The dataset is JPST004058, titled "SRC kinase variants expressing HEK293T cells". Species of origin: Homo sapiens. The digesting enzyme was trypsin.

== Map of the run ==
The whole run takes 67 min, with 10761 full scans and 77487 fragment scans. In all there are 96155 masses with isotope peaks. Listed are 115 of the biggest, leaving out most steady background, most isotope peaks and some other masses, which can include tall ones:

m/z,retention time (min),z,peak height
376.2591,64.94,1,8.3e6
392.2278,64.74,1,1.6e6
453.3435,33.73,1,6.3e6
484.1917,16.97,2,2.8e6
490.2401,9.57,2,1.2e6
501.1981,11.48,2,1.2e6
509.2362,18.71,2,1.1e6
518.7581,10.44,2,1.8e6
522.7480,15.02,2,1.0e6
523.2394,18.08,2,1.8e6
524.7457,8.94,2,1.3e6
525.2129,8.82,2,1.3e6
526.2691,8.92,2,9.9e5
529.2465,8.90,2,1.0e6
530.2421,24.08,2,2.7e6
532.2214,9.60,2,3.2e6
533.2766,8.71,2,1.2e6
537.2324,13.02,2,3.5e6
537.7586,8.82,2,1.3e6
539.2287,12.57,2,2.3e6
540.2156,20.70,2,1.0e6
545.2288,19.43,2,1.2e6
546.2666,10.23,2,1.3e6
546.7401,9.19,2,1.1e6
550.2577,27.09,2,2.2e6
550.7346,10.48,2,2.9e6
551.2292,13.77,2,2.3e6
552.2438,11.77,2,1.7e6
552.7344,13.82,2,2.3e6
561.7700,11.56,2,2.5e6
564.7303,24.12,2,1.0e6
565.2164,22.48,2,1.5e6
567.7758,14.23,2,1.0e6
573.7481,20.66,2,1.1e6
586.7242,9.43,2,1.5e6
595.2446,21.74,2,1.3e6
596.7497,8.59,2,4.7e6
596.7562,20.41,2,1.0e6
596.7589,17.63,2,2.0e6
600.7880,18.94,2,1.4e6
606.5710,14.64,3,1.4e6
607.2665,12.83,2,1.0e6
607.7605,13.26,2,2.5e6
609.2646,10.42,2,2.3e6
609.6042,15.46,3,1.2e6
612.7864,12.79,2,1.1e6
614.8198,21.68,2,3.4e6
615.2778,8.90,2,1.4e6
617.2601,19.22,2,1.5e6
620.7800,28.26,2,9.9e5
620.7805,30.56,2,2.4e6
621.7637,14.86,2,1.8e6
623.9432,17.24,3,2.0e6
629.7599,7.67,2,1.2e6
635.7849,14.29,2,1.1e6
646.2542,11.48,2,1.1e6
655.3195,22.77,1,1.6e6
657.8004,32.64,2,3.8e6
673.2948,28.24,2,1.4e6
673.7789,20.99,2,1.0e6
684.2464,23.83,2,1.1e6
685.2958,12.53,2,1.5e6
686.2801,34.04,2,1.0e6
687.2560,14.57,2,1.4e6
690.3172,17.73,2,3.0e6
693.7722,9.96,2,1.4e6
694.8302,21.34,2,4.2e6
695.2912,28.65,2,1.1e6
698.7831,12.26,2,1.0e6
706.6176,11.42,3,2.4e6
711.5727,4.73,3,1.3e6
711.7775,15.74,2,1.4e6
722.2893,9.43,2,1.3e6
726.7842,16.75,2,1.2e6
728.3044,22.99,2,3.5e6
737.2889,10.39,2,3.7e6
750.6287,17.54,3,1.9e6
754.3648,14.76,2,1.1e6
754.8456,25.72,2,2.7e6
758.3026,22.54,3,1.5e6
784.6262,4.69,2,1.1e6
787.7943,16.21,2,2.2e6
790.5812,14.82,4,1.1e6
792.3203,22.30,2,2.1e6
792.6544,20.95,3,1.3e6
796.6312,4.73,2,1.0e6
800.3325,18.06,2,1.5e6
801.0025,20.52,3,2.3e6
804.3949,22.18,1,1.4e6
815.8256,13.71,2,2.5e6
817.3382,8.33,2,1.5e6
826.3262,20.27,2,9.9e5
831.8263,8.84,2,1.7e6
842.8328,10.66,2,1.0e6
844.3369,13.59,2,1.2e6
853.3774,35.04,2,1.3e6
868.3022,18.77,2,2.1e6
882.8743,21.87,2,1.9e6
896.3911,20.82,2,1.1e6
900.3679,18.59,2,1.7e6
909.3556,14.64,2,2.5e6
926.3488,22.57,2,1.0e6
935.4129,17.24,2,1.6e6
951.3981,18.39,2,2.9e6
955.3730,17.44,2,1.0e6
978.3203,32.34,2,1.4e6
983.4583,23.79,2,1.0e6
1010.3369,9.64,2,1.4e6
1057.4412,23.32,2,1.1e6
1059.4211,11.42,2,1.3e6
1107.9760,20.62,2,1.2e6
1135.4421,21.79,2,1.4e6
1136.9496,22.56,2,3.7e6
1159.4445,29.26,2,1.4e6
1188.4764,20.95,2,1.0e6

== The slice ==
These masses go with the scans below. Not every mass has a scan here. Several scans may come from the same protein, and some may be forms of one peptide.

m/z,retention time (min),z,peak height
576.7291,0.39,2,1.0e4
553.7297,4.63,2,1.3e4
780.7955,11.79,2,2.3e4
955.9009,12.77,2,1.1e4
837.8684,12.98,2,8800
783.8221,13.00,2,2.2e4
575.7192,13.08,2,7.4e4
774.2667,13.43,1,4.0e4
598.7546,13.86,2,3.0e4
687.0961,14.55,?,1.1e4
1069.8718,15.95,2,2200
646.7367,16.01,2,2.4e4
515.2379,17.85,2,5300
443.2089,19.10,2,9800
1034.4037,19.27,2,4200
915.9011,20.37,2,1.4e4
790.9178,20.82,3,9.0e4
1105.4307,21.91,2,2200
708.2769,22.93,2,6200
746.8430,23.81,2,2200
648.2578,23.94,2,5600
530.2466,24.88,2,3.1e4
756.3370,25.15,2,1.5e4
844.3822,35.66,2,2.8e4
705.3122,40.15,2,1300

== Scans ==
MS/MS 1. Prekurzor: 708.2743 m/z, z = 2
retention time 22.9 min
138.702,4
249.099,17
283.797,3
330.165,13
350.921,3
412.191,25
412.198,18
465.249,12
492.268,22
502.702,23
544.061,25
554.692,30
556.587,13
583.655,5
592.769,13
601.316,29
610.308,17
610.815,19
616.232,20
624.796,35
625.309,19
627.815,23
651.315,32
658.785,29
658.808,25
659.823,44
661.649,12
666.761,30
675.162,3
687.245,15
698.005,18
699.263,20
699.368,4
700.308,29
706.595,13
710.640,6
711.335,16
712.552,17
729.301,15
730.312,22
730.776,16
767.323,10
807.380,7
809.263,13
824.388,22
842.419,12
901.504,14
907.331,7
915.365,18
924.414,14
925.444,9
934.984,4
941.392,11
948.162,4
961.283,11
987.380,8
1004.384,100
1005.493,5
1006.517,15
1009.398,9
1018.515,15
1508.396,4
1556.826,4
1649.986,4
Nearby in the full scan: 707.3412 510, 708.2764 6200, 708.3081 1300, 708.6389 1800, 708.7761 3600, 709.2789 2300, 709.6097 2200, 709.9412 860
Top candidate: (pyro)-QHYPYGGPY(ph)DR (fair, 75%); else (pyro)-QHYPY(ph)GGPYDR (speculative, 15%)
The site of the modification is ambiguous.
Source protein: AT-rich interactive domain-containing protein 1A (ARID1A, O14497)
Annotation (top candidate): {"249.099": "b2", "502.702": "y8(2+)", "554.692": "b9-H2O(2+)", "687.245": "y5", "699.263": "precursor-H2O(2+)", "729.301": "b6", "907.331": "y7", "987.380": "y8-NH3", "1004.384": "y8"}

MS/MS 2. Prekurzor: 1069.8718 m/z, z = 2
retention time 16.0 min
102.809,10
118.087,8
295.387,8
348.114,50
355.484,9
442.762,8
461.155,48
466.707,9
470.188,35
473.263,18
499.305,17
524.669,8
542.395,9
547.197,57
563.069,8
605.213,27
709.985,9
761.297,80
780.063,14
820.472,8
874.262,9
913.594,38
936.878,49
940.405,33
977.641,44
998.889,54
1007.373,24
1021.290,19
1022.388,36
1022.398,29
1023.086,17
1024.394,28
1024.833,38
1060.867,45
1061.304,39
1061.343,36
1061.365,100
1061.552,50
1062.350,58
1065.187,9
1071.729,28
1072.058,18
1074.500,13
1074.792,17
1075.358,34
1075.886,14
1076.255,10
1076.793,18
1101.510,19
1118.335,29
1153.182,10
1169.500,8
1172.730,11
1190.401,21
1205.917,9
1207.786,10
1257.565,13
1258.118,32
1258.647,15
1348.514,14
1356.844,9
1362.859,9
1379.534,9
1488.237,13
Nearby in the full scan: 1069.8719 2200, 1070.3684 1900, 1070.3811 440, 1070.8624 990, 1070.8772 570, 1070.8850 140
Top candidate: WC(cam)NSGSQEEGY(ph)SQY(ph)QR (good, 90%)
Source protein: THO complex subunit 7 (THOC7, Q6I9Y2)
Annotation: {"461.155": "b3", "605.213": "b5", "761.297": "y5", "1060.867": "precursor-H2O(2+)", "1061.343": "y7", "1061.365": "precursor-NH3(2+)", "1190.401": "y8"}

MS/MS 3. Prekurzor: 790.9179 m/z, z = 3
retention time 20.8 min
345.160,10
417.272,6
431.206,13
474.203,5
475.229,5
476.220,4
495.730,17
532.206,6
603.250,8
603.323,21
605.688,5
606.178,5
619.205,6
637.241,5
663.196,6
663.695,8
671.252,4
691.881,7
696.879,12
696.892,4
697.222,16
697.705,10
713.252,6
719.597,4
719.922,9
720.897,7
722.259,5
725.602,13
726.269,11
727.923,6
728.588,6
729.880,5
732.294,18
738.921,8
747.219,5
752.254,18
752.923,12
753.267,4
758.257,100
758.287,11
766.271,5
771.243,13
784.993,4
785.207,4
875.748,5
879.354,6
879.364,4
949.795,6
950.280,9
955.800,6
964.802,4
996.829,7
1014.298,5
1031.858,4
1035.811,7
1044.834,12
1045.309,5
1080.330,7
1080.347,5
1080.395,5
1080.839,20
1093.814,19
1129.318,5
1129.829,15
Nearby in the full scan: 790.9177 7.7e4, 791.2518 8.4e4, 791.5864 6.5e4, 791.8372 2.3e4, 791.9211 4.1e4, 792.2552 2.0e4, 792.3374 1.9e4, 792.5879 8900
Top candidate: none found

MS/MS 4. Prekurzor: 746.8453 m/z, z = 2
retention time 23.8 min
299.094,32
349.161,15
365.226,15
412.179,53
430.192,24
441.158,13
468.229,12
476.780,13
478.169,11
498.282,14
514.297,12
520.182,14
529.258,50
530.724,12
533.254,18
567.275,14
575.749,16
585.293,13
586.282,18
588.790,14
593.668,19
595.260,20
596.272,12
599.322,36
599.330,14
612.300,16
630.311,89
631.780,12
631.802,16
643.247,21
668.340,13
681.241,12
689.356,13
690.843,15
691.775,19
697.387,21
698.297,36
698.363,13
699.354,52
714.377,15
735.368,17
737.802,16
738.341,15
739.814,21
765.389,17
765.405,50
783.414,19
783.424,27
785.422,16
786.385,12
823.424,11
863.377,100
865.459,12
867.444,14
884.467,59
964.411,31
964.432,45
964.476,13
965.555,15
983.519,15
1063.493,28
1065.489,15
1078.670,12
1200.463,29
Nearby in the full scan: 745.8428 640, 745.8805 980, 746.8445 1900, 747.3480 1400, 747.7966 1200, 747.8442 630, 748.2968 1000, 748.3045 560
Top candidate: NDSLVTPS(ph)PQQAR (firm, 99%)
Source protein: Isoform 2 of Mitochondrial fission factor (MFF, Q9GZY8-2)
Annotation: {"299.094": "b3-H2O", "412.179": "b4-H2O", "430.192": "b4", "529.258": "b5", "588.790": "y10(2+)", "599.330": "y5", "612.300": "b6-H2O", "630.311": "b6", "668.340": "y6-H3PO4", "738.341": "precursor-NH3(2+)", "765.405": "y7-H3PO4", "863.377": "y7", "964.432": "y8", "1063.493": "y9"}

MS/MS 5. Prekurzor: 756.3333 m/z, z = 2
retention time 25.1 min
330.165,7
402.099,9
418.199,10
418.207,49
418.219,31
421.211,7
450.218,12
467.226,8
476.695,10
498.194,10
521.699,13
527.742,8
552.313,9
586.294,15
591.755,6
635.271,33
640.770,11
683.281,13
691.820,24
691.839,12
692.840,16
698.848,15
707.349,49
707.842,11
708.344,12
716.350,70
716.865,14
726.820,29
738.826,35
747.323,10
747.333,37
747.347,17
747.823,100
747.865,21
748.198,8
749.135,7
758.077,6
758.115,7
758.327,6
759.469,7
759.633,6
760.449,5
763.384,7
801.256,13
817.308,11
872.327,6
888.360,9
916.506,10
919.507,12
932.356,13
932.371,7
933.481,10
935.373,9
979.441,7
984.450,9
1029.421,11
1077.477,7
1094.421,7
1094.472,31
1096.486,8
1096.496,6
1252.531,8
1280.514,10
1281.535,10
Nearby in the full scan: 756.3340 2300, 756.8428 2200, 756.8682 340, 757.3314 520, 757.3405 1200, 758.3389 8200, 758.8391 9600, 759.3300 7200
Top candidate: (ac)-SLSHLY(ph)RDGEGR (firm, 99%)
Source protein: Tuftelin-interacting protein 11 (TFIP11, Q9UBB9)
Annotation: {"330.165": "b3", "418.207": "y4", "467.226": "b4", "591.755": "y9(2+)", "635.271": "y10(2+)", "640.770": "b10(2+)", "691.820": "y11(2+)", "707.349": "precursor-H3PO4(2+)", "747.333": "precursor-H2O(2+)", "747.823": "precursor-NH3(2+)", "932.356": "y7", "979.441": "b7", "1094.472": "b8", "1252.531": "y10-NH3", "1280.514": "b10"}

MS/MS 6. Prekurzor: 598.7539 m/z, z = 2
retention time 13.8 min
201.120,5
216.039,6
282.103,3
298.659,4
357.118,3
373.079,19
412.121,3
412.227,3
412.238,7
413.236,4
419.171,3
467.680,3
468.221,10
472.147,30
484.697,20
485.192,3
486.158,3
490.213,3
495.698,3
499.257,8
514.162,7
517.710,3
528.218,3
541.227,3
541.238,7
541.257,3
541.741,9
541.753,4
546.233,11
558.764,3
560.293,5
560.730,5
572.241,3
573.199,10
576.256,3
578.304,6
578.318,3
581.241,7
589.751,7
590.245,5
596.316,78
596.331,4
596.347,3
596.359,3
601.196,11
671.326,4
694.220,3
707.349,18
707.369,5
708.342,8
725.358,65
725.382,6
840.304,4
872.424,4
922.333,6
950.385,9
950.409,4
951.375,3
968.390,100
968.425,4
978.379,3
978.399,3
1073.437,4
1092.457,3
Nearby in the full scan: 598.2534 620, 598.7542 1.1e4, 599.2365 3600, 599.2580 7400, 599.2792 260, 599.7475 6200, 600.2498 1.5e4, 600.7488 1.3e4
Top candidate: DLY(ph)EPSHGAK (good, 90%); else DLY(ph)EPTHGGK (speculative, 10%)
The evidence is split between these peptides.
Source protein: Bifunctional 3'-phosphoadenosine 5'-phosphosulfate synthase 1 (PAPSS1, O43252)
Annotation (top candidate): {"201.120": "a2", "298.659": "y6(2+)", "357.118": "int. LY(ph)", "373.079": "int. Y(ph)E", "412.227": "y4", "472.147": "b3", "484.697": "y8(2+)", "499.257": "y5", "541.238": "y9(2+)", "541.741": "y9(2+) 13C", "573.199": "a4", "578.304": "y6-H2O", "589.751": "precursor-H2O(2+)", "590.245": "precursor-NH3(2+)", "596.316": "y6", "601.196": "b4", "707.349": "y7-H2O", "725.358": "y7", "922.333": "b7", "950.385": "y8-H2O", "951.375": "y8-NH3", "968.390": "y8"}

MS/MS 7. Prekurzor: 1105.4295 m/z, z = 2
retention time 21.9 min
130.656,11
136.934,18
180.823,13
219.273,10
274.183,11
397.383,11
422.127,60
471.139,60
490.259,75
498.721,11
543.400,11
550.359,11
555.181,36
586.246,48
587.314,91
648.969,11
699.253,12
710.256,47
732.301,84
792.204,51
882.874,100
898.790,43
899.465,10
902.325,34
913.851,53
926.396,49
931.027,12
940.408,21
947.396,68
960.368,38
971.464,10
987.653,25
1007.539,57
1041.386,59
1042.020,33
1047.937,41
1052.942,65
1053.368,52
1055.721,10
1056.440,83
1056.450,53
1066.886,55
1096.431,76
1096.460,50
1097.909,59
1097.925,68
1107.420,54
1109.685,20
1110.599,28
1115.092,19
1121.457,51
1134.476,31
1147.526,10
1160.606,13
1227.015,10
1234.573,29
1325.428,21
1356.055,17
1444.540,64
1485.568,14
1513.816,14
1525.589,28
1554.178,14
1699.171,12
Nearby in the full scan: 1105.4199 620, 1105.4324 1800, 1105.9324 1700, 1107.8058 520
Top candidate: DGS(ph)KSEDELDQAST(ph)PTDVR (tentative, 40%); else DGSKS(ph)EDELDQAST(ph)PTDVR (speculative, 35%); else DGS(ph)KSEDELDQAS(ph)TPTDVR (speculative, 10%); else DGSKS(ph)EDELDQAS(ph)TPTDVR (speculative, 5%)
The site of the modification is ambiguous.
Source protein: G1/S-specific cyclin-D2 (CCND2, P30279)
Annotation (top candidate): {"274.183": "y2", "490.259": "y4", "555.181": "b5", "586.246": "b6-H3PO4", "587.314": "y5", "902.325": "b16-H2O(2+)", "926.396": "y8", "1041.386": "b9", "1047.937": "y18(2+)", "1056.440": "precursor-H3PO4(2+)", "1096.431": "precursor-H2O(2+)", "1525.589": "b14-H3PO4"}

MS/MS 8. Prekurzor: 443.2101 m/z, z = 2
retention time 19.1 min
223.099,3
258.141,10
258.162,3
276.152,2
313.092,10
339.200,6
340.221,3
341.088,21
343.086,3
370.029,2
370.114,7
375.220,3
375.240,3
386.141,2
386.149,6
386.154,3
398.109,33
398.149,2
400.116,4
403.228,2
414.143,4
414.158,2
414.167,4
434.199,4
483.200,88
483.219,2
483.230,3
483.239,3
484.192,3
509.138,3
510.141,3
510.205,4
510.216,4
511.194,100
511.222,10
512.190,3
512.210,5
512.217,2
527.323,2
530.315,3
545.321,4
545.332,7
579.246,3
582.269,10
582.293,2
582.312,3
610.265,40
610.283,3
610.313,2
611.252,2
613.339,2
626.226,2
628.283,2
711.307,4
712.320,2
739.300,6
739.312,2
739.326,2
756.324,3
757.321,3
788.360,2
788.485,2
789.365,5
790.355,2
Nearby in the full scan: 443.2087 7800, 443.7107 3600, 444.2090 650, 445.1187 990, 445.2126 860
Top candidate: PY(ph)GIVEK (firm, 98%)
Source protein: NADH dehydrogenase [ubiquinone] 1 beta subcomplex subunit 6 (NDUFB6, O95139)
Annotation: {"258.141": "y2-H2O", "276.152": "y2", "313.092": "a2", "341.088": "b2", "370.114": "a3", "375.220": "y3", "398.109": "b3", "414.143": "int. Y(ph)GI", "434.199": "precursor-H2O(2+)", "483.200": "a4", "511.194": "b4", "527.323": "y5-H2O", "545.332": "y5", "582.269": "a5", "610.265": "b5", "711.307": "a6", "739.312": "b6", "788.360": "y6"}

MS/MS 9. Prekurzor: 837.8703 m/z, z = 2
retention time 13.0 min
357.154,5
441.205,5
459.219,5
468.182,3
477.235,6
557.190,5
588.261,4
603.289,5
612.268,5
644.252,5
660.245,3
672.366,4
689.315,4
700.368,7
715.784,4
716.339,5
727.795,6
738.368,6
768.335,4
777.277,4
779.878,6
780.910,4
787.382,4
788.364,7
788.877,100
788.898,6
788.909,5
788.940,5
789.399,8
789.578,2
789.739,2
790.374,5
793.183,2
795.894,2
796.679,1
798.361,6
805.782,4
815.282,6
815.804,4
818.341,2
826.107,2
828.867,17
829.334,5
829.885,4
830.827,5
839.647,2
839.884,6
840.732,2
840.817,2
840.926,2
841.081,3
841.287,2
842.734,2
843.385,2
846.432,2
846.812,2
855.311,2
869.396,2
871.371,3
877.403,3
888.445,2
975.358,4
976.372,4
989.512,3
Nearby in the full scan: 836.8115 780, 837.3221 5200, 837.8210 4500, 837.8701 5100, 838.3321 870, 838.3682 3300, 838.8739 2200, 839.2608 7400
Top candidate: RSEVVESTTES(ph)QDK (tentative, 50%); else RSEVVESTT(ph)ESQDK (speculative, 35%); else anything else (speculative, 15%)
The site of the modification is ambiguous.
Source protein: Telomere-associated protein RIF1 (RIF1, Q5UIP0)
Annotation (top candidate): {"459.219": "y4-H3PO4", "557.190": "y4", "588.261": "y5-H3PO4", "689.315": "y6-H3PO4", "700.368": "b6", "787.382": "b7", "788.877": "precursor-H3PO4(2+)", "828.867": "precursor-H2O(2+)", "829.334": "precursor-NH3(2+)", "877.403": "y8-H3PO4", "888.445": "b8", "975.358": "y8"}

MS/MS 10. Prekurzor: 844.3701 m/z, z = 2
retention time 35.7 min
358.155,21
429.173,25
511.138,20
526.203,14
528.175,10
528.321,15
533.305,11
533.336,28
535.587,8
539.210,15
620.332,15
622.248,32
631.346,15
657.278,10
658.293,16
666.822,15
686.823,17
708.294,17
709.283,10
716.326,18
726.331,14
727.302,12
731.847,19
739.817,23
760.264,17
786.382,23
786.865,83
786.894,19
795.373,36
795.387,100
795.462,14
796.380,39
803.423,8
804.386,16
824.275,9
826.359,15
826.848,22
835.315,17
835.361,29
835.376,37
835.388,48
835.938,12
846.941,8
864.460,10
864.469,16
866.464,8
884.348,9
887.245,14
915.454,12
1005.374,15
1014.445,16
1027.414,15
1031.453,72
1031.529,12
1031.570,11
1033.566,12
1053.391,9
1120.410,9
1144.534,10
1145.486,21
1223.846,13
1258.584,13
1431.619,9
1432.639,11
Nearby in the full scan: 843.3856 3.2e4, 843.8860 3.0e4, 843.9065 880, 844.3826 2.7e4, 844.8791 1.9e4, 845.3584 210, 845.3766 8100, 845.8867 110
Top candidate: QENGDLS(ph)PFSGTSLR (firm, 99%)
Source protein: a variant or close relative of 1-phosphatidylinositol 4,5-bisphosphate phosphodiesterase gamma-1 (PLCG1, P19174)
Annotation: {"429.173": "b4", "533.305": "y5", "620.332": "y6", "657.278": "b6", "666.822": "y13-H3PO4(2+)", "795.387": "precursor-H3PO4(2+)", "824.275": "b7", "835.361": "precursor-H2O(2+)", "864.460": "y8", "1014.445": "y9-NH3", "1031.453": "y9", "1144.534": "y10"}

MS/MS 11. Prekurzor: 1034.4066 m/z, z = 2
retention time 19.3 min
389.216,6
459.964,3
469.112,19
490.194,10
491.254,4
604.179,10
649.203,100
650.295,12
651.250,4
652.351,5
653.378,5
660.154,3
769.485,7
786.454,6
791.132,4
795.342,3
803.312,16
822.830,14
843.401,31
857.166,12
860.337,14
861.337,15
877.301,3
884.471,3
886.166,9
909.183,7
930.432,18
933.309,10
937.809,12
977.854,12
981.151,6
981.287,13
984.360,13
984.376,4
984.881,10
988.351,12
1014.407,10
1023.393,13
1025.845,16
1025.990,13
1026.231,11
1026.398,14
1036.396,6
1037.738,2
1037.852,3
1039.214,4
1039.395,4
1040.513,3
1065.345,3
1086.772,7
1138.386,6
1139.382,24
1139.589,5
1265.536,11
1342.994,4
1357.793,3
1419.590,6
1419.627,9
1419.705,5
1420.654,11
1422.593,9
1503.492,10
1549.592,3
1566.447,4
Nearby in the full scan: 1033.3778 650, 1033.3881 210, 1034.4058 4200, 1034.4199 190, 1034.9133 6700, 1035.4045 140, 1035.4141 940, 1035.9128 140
Top candidate: GYQGY(ph)PGGDYSGGPQDGGAGK (good, 85%); else anything else (speculative, 15%)
Source protein: AT-rich interactive domain-containing protein 1A (ARID1A, O14497)
Annotation: {"389.216": "y5", "490.194": "int. PGGDY", "649.203": "b5", "822.830": "y17-H2O(2+)", "843.401": "y10", "860.337": "y18(2+)", "930.432": "y11", "1138.386": "b10", "1265.536": "y14", "1419.627": "y16"}

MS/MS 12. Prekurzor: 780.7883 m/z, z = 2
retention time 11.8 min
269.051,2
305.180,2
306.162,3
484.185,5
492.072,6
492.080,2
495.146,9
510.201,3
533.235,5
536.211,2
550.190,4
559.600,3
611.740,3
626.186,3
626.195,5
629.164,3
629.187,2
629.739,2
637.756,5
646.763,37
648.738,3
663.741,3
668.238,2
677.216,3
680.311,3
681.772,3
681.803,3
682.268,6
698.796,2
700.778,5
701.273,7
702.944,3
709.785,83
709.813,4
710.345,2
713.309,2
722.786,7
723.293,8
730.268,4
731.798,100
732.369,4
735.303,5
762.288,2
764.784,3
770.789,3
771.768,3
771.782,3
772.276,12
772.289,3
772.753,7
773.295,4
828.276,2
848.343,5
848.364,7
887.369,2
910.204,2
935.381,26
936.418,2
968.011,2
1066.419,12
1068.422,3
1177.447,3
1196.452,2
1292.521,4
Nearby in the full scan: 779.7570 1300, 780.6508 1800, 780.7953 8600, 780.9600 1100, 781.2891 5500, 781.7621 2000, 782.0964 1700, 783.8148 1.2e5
Top candidate: TS(ph)PEMSNSNNDER (good, 95%); else T(ph)SPEMSNSNNDER (speculative, 5%)
The site of the modification is ambiguous.
Source protein: Telomere-associated protein RIF1 (RIF1, Q5UIP0)
Annotation (top candidate): {"269.051": "b2", "495.146": "b4", "533.235": "y4", "626.186": "b5", "637.756": "y11-H2O(2+)", "646.763": "y11(2+)", "730.268": "y12(2+)", "731.798": "precursor-H3PO4(2+)", "771.782": "precursor-H2O(2+)", "772.276": "precursor-NH3(2+)", "772.289": "precursor-H2O(2+) 13C", "848.343": "y7", "935.381": "y8", "1066.419": "y9", "1177.447": "y10-H2O", "1292.521": "y11"}

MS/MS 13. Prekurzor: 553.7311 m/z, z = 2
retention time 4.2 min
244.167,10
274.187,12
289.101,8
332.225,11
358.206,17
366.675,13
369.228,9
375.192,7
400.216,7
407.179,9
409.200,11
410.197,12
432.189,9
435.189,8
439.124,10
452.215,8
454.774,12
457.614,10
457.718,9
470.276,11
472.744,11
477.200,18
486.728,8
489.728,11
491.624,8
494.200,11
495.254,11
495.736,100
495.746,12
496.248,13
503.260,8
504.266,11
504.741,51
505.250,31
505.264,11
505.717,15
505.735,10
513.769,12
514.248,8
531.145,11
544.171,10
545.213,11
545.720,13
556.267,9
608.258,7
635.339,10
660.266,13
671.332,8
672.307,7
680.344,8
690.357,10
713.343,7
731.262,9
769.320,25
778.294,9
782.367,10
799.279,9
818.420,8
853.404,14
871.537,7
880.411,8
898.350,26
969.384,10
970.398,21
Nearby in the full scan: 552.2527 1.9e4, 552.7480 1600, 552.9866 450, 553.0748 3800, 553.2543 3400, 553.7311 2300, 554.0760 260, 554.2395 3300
Top candidate: HAEPSSS(ph)PSK (speculative, 30%); else HAEPS(ph)SSPSK (speculative, 30%); else HAEPSSSPS(ph)K (speculative, 25%); else HAEPSS(ph)SPSK (speculative, 5%)
The site of the modification is ambiguous.
Source protein: USP6 N-terminal-like protein (USP6NL, Q92738)
Annotation (top candidate): {"400.216": "y4-H3PO4", "504.741": "precursor-H3PO4(2+)", "545.213": "precursor-NH3(2+)", "671.332": "y7-H3PO4", "769.320": "y7", "898.350": "y8", "969.384": "y9"}

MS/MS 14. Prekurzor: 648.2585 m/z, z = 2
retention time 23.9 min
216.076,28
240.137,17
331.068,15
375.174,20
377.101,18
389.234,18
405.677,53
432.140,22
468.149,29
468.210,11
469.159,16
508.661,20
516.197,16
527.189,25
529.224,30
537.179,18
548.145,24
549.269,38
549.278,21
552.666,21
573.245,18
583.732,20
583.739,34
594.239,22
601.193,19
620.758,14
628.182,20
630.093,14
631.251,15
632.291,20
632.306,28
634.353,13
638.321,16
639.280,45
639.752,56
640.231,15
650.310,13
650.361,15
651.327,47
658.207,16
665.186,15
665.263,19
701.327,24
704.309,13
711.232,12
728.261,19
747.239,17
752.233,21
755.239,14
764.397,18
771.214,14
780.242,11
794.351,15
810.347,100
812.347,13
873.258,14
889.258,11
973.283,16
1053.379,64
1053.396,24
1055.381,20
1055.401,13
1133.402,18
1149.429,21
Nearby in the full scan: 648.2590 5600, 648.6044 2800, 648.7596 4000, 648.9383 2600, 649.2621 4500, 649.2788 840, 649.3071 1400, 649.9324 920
Top candidate: ELY(ph)C(cam)TC(cam)LEK (firm, 99%)
Source protein: Origin recognition complex subunit 3 (ORC3, Q9UBD5)
Annotation: {"389.234": "y3", "405.677": "y6(2+)", "468.149": "b3-H2O", "527.189": "y7(2+)", "549.269": "y4", "583.732": "y8(2+)", "628.182": "b4-H2O", "632.306": "y5-H2O", "650.310": "y5", "747.239": "b5", "810.347": "y6", "889.258": "b6-H2O", "1053.379": "y7", "1149.429": "y8-NH3"}

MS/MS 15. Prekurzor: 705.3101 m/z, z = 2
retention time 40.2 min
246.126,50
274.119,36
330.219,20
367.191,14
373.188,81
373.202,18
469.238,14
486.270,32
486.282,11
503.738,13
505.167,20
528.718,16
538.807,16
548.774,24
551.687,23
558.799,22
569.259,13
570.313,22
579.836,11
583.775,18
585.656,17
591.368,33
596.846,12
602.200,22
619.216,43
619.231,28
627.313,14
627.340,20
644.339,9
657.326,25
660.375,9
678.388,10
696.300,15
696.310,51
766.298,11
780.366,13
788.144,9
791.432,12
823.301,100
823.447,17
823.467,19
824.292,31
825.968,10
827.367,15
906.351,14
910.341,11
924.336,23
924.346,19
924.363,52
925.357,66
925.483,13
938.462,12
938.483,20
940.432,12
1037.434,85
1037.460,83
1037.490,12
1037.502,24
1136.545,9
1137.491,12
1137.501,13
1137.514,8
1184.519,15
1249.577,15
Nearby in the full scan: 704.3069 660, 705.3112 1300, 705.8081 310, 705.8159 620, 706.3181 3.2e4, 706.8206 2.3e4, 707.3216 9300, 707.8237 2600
Top candidate: C(cam)LVLTGFGGY(ph)DK (firm, 99%)
Source protein: Synaptic vesicle membrane protein VAT-1 homolog (VAT1, Q99536)
Annotation: {"246.126": "a2", "274.119": "b2", "373.188": "b3", "486.270": "b4", "505.167": "y3", "619.216": "y5", "644.339": "b6", "696.310": "precursor-H2O(2+)", "823.301": "y7", "924.346": "y8", "1037.434": "y9", "1249.577": "y11"}

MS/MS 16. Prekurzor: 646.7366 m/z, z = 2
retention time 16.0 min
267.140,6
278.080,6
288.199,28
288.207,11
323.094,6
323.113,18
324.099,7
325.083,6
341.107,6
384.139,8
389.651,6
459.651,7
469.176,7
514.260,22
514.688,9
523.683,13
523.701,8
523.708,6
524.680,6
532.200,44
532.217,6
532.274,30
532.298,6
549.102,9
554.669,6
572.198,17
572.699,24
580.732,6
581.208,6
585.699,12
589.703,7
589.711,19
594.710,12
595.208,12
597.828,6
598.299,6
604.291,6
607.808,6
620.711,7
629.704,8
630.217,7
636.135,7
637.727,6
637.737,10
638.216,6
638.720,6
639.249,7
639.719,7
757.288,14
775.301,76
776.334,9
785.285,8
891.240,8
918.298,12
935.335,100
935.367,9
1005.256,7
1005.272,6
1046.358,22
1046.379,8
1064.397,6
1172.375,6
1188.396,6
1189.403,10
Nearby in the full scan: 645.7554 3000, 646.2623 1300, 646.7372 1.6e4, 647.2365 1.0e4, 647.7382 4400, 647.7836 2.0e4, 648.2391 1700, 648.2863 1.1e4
Top candidate: NDQC(cam)Y(ph)EDIR (firm, 99%)
Source protein: Coronin-1B (CORO1B, Q9BR76)
Annotation: {"288.207": "y2", "341.107": "b3-NH3", "459.651": "y6-NH3(2+)", "514.260": "y4-H2O", "523.683": "y7-NH3(2+)", "532.200": "y7(2+)", "532.274": "y4", "581.208": "y8-NH3(2+)", "589.711": "y8(2+)", "637.727": "precursor-H2O(2+)", "638.216": "precursor-NH3(2+)", "638.720": "precursor-NH3(2+) 13C", "757.288": "y5-H2O", "775.301": "y5", "918.298": "y6-NH3", "935.335": "y6", "1005.272": "b7", "1046.358": "y7-NH3"}

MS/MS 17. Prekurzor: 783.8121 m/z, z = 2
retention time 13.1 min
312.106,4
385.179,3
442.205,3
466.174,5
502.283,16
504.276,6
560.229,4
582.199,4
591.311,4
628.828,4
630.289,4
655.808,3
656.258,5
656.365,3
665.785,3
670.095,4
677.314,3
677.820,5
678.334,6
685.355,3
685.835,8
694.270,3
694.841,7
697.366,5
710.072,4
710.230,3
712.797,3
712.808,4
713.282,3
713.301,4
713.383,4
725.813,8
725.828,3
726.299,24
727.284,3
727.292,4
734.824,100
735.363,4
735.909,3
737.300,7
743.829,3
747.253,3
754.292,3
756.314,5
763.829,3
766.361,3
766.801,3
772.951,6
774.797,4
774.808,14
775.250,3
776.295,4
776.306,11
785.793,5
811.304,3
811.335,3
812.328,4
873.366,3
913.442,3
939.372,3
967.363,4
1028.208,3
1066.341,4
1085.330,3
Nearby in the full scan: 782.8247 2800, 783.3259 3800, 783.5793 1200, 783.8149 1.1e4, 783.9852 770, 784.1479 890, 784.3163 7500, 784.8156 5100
Top candidate: DRTS(ph)RDSS(ph)PVMR (tentative, 60%); else DRT(ph)SRDSS(ph)PVMR (speculative, 15%); else DRTS(ph)RDS(ph)SPVMR (speculative, 5%); else anything else (speculative, 20%)
The site of the modification is ambiguous.
Source protein: Retinoblastoma-like protein 2 (RBL2, Q08999)
Annotation (top candidate): {"442.205": "b4-H3PO4", "502.283": "y4", "677.314": "y11-H3PO4(2+)", "726.299": "y11(2+)", "734.824": "precursor-H3PO4(2+)", "756.314": "y6", "774.808": "precursor-H2O(2+)", "811.304": "b6", "967.363": "b8-H3PO4"}

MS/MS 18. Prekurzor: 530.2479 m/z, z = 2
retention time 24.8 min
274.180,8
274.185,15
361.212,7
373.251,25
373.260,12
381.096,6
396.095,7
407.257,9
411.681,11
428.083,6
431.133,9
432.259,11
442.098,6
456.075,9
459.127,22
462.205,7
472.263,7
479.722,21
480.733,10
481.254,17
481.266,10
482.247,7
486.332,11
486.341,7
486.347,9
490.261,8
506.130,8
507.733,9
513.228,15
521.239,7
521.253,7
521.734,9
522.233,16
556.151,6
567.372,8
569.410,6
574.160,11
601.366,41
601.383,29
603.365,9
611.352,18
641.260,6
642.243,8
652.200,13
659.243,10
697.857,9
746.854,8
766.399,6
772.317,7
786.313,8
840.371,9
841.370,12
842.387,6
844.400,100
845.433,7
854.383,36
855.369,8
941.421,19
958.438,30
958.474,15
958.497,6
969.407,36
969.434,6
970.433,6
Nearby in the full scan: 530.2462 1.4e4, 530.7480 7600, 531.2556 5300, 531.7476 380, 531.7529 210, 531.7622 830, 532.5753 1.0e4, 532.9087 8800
Top candidate: TNY(ph)DIVVR (firm, 99%)
Source protein: Pumilio homolog 3 (PUM3, Q15397)
Annotation: {"274.185": "y2", "373.260": "y3", "431.133": "a3", "442.098": "b3-NH3", "459.127": "b3", "479.722": "y7(2+)", "481.254": "precursor-H3PO4(2+)", "486.341": "y4", "521.239": "precursor-H2O(2+)", "521.734": "precursor-NH3(2+)", "556.151": "b4-H2O", "574.160": "b4", "601.366": "y5", "786.313": "b6", "844.400": "y6", "941.421": "y7-NH3", "958.438": "y7"}

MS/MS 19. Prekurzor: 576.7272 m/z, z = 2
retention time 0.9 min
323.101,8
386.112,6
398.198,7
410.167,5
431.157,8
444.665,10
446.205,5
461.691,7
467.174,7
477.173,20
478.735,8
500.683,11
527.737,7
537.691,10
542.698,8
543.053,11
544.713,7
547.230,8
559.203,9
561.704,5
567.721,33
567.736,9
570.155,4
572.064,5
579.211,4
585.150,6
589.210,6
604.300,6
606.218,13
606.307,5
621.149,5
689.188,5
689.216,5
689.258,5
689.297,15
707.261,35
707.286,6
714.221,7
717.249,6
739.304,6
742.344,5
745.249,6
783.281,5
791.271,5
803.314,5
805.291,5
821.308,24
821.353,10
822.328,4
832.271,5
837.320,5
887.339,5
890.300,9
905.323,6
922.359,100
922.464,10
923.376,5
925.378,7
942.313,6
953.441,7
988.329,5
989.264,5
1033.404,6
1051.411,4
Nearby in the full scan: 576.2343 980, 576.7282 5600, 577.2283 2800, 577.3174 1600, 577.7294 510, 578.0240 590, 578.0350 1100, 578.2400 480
Top candidate: TETNTEY(ph)SK (firm, 99%)
Source protein: Telomere-associated protein RIF1 (RIF1, Q5UIP0)
Annotation: {"477.173": "y3", "527.737": "precursor-H3PO4(2+)", "547.230": "b5", "567.721": "precursor-H2O(2+)", "606.218": "y4", "689.258": "y5-H2O", "707.261": "y5", "821.308": "y6", "905.323": "y7-NH3", "922.359": "y7", "988.329": "b8-H2O", "1033.404": "y8-H2O", "1051.411": "y8"}

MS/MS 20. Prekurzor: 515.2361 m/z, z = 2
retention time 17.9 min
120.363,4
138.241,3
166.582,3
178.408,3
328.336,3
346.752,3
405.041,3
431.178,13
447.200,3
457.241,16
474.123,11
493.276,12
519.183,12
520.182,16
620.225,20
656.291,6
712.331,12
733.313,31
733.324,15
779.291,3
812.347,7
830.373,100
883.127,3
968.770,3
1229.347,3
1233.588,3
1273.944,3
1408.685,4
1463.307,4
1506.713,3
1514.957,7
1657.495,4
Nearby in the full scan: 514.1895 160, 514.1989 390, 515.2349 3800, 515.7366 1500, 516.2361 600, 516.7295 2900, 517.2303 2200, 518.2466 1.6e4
Top candidate: QAPLTY(ph)EK (firm, 99%)
Source protein: AT-rich interactive domain-containing protein 1A (ARID1A, O14497)
Annotation: {"493.276": "b5-H2O", "519.183": "y3", "620.225": "y4", "733.313": "y5", "812.347": "y6-H2O", "830.373": "y6"}

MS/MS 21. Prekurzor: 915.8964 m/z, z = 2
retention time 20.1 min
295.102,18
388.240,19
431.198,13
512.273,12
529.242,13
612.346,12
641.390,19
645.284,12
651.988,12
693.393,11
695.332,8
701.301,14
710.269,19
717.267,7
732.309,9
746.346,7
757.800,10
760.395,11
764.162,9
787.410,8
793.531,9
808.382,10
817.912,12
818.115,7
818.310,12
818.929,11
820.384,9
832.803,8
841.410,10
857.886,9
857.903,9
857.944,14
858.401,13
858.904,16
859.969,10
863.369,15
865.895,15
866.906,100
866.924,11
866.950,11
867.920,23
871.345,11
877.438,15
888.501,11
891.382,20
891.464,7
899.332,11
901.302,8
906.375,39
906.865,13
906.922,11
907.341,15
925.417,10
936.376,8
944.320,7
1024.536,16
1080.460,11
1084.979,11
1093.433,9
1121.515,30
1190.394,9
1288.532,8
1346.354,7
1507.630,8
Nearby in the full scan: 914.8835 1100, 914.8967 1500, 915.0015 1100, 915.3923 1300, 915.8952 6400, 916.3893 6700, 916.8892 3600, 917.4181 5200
Top candidate: VTNDIS(ph)PESS(ph)PGVGRR (good, 85%); else anything else (speculative, 15%)
Source protein: Pericentriolar material 1 protein (PCM1, Q15154)
Annotation: {"388.240": "y3", "512.273": "y10-H3PO4(2+)", "641.390": "y6", "701.301": "y12(2+)", "710.269": "b6", "808.382": "y7", "866.906": "precursor-H3PO4(2+)", "925.417": "b9-H3PO4", "936.376": "b8", "1121.515": "y10", "1190.394": "b10", "1288.532": "y11"}

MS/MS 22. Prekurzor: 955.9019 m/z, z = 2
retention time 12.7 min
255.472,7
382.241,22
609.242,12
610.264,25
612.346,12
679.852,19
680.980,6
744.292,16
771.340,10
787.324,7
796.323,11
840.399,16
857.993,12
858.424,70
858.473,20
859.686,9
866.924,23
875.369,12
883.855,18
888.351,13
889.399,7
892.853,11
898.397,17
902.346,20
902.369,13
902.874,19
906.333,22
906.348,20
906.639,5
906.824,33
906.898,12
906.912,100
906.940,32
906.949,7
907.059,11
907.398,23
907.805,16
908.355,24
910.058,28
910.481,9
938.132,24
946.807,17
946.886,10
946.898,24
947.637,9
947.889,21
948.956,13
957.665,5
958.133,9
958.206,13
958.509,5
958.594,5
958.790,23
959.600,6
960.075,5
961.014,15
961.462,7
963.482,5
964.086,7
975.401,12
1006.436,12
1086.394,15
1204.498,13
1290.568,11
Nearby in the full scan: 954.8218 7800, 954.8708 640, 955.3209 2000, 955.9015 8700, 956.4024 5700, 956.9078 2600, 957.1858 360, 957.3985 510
Top candidate: RRS(ph)EVVESTTES(ph)QDK (speculative, 25%); else RRS(ph)EVVES(ph)TTESQDK (speculative, 5%); else RRS(ph)EVVESTT(ph)ESQDK (speculative, 5%); else RRS(ph)EVVEST(ph)TESQDK (speculative, 5%); else anything else (tentative, 60%)
The site of the modification is ambiguous.
Source protein: Telomere-associated protein RIF1 (RIF1, Q5UIP0), if the peptide is right
Annotation (top candidate): {"609.242": "b4", "888.351": "y7", "906.912": "precursor-H3PO4(2+)", "946.898": "precursor-H2O(2+)", "1006.436": "b8-NH3", "1086.394": "y9-H2O"}

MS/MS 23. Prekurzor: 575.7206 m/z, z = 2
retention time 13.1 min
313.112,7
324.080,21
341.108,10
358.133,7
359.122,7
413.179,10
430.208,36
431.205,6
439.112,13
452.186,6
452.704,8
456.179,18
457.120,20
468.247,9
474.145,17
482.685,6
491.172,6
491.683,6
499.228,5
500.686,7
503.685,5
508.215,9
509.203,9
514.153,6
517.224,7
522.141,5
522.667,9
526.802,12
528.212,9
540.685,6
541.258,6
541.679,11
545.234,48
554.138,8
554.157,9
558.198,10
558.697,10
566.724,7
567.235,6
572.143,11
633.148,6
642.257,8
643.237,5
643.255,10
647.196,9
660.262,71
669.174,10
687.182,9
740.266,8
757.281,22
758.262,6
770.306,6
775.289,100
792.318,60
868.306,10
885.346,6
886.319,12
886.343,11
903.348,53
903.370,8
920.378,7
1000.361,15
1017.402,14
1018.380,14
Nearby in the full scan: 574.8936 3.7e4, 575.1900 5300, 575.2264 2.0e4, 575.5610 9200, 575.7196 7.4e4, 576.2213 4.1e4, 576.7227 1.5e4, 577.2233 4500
Top candidate: KDWDDDQND (firm, 99%)
Source protein: T-complex protein 1 subunit theta (CCT8, P50990)
Annotation: {"358.133": "y3-H2O", "359.122": "y3-NH3", "413.179": "b3-NH3", "430.208": "b3", "474.145": "y4-NH3", "491.172": "y4", "500.686": "b8-NH3(2+)", "509.203": "b8(2+)", "528.212": "b4-NH3", "545.234": "b4", "642.257": "b5-H2O", "643.237": "b5-NH3", "660.262": "b5", "757.281": "b6-H2O", "758.262": "b6-NH3", "775.289": "b6", "885.346": "b7-H2O", "886.319": "b7-NH3", "903.348": "b7", "1000.361": "b8-NH3", "1017.402": "b8"}

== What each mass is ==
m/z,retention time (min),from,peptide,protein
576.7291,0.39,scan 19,TETNTEY(ph)SK,RIF1
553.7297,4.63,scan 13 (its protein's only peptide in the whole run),HAEPSSS(ph)PSK (site uncertain),USP6NL (rests on one peptide)
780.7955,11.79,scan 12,TS(ph)PEMSNSNNDER (site uncertain),RIF1
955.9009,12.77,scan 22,RRS(ph)EVVESTTES(ph)QDK (only a guess),"RIF1, if the peptide is right"
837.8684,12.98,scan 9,RSEVVESTTES(ph)QDK (site uncertain),RIF1
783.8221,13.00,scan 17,DRTS(ph)RDSS(ph)PVMR (site uncertain),RBL2
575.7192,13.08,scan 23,KDWDDDQND,CCT8
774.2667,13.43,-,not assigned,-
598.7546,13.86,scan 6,DLY(ph)EPSHGAK,PAPSS1
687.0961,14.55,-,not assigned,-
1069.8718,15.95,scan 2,WC(cam)NSGSQEEGY(ph)SQY(ph)QR,THOC7
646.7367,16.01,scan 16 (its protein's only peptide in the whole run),NDQC(cam)Y(ph)EDIR,CORO1B (rests on one peptide)
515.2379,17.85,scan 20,QAPLTY(ph)EK,ARID1A
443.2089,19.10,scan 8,PY(ph)GIVEK,NDUFB6
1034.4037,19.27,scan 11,GYQGY(ph)PGGDYSGGPQDGGAGK,ARID1A
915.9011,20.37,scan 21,VTNDIS(ph)PESS(ph)PGVGRR,PCM1
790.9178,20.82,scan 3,not assigned,-
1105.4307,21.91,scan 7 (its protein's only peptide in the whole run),DGS(ph)KSEDELDQAST(ph)PTDVR (site uncertain),CCND2 (rests on one peptide)
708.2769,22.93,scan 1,(pyro)-QHYPYGGPY(ph)DR (site uncertain),ARID1A
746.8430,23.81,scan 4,NDSLVTPS(ph)PQQAR,MFF
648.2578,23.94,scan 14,ELY(ph)C(cam)TC(cam)LEK,ORC3
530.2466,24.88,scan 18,TNY(ph)DIVVR,PUM3
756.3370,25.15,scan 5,(ac)-SLSHLY(ph)RDGEGR,TFIP11
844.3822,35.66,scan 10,QENGDLS(ph)PFSGTSLR,a variant or close relative of PLCG1
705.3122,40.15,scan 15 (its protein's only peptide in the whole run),C(cam)LVLTGFGGY(ph)DK,VAT1 (rests on one peptide)

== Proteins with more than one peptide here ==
- Scans 1, 11 and 20: 3 peptides of AT-rich interactive domain-containing protein 1A (ARID1A, O14497). These scans cover residues 307-327, 1277-1287 and 2026-2033 of its 2285 residues.
- Scans 9, 12 and 19: 3 peptides of Telomere-associated protein RIF1 (RIF1, Q5UIP0). These scans cover residues 1161-1173, 1421-1434 and 2085-2093 of its 2472 residues. Scan 22 may belong here too.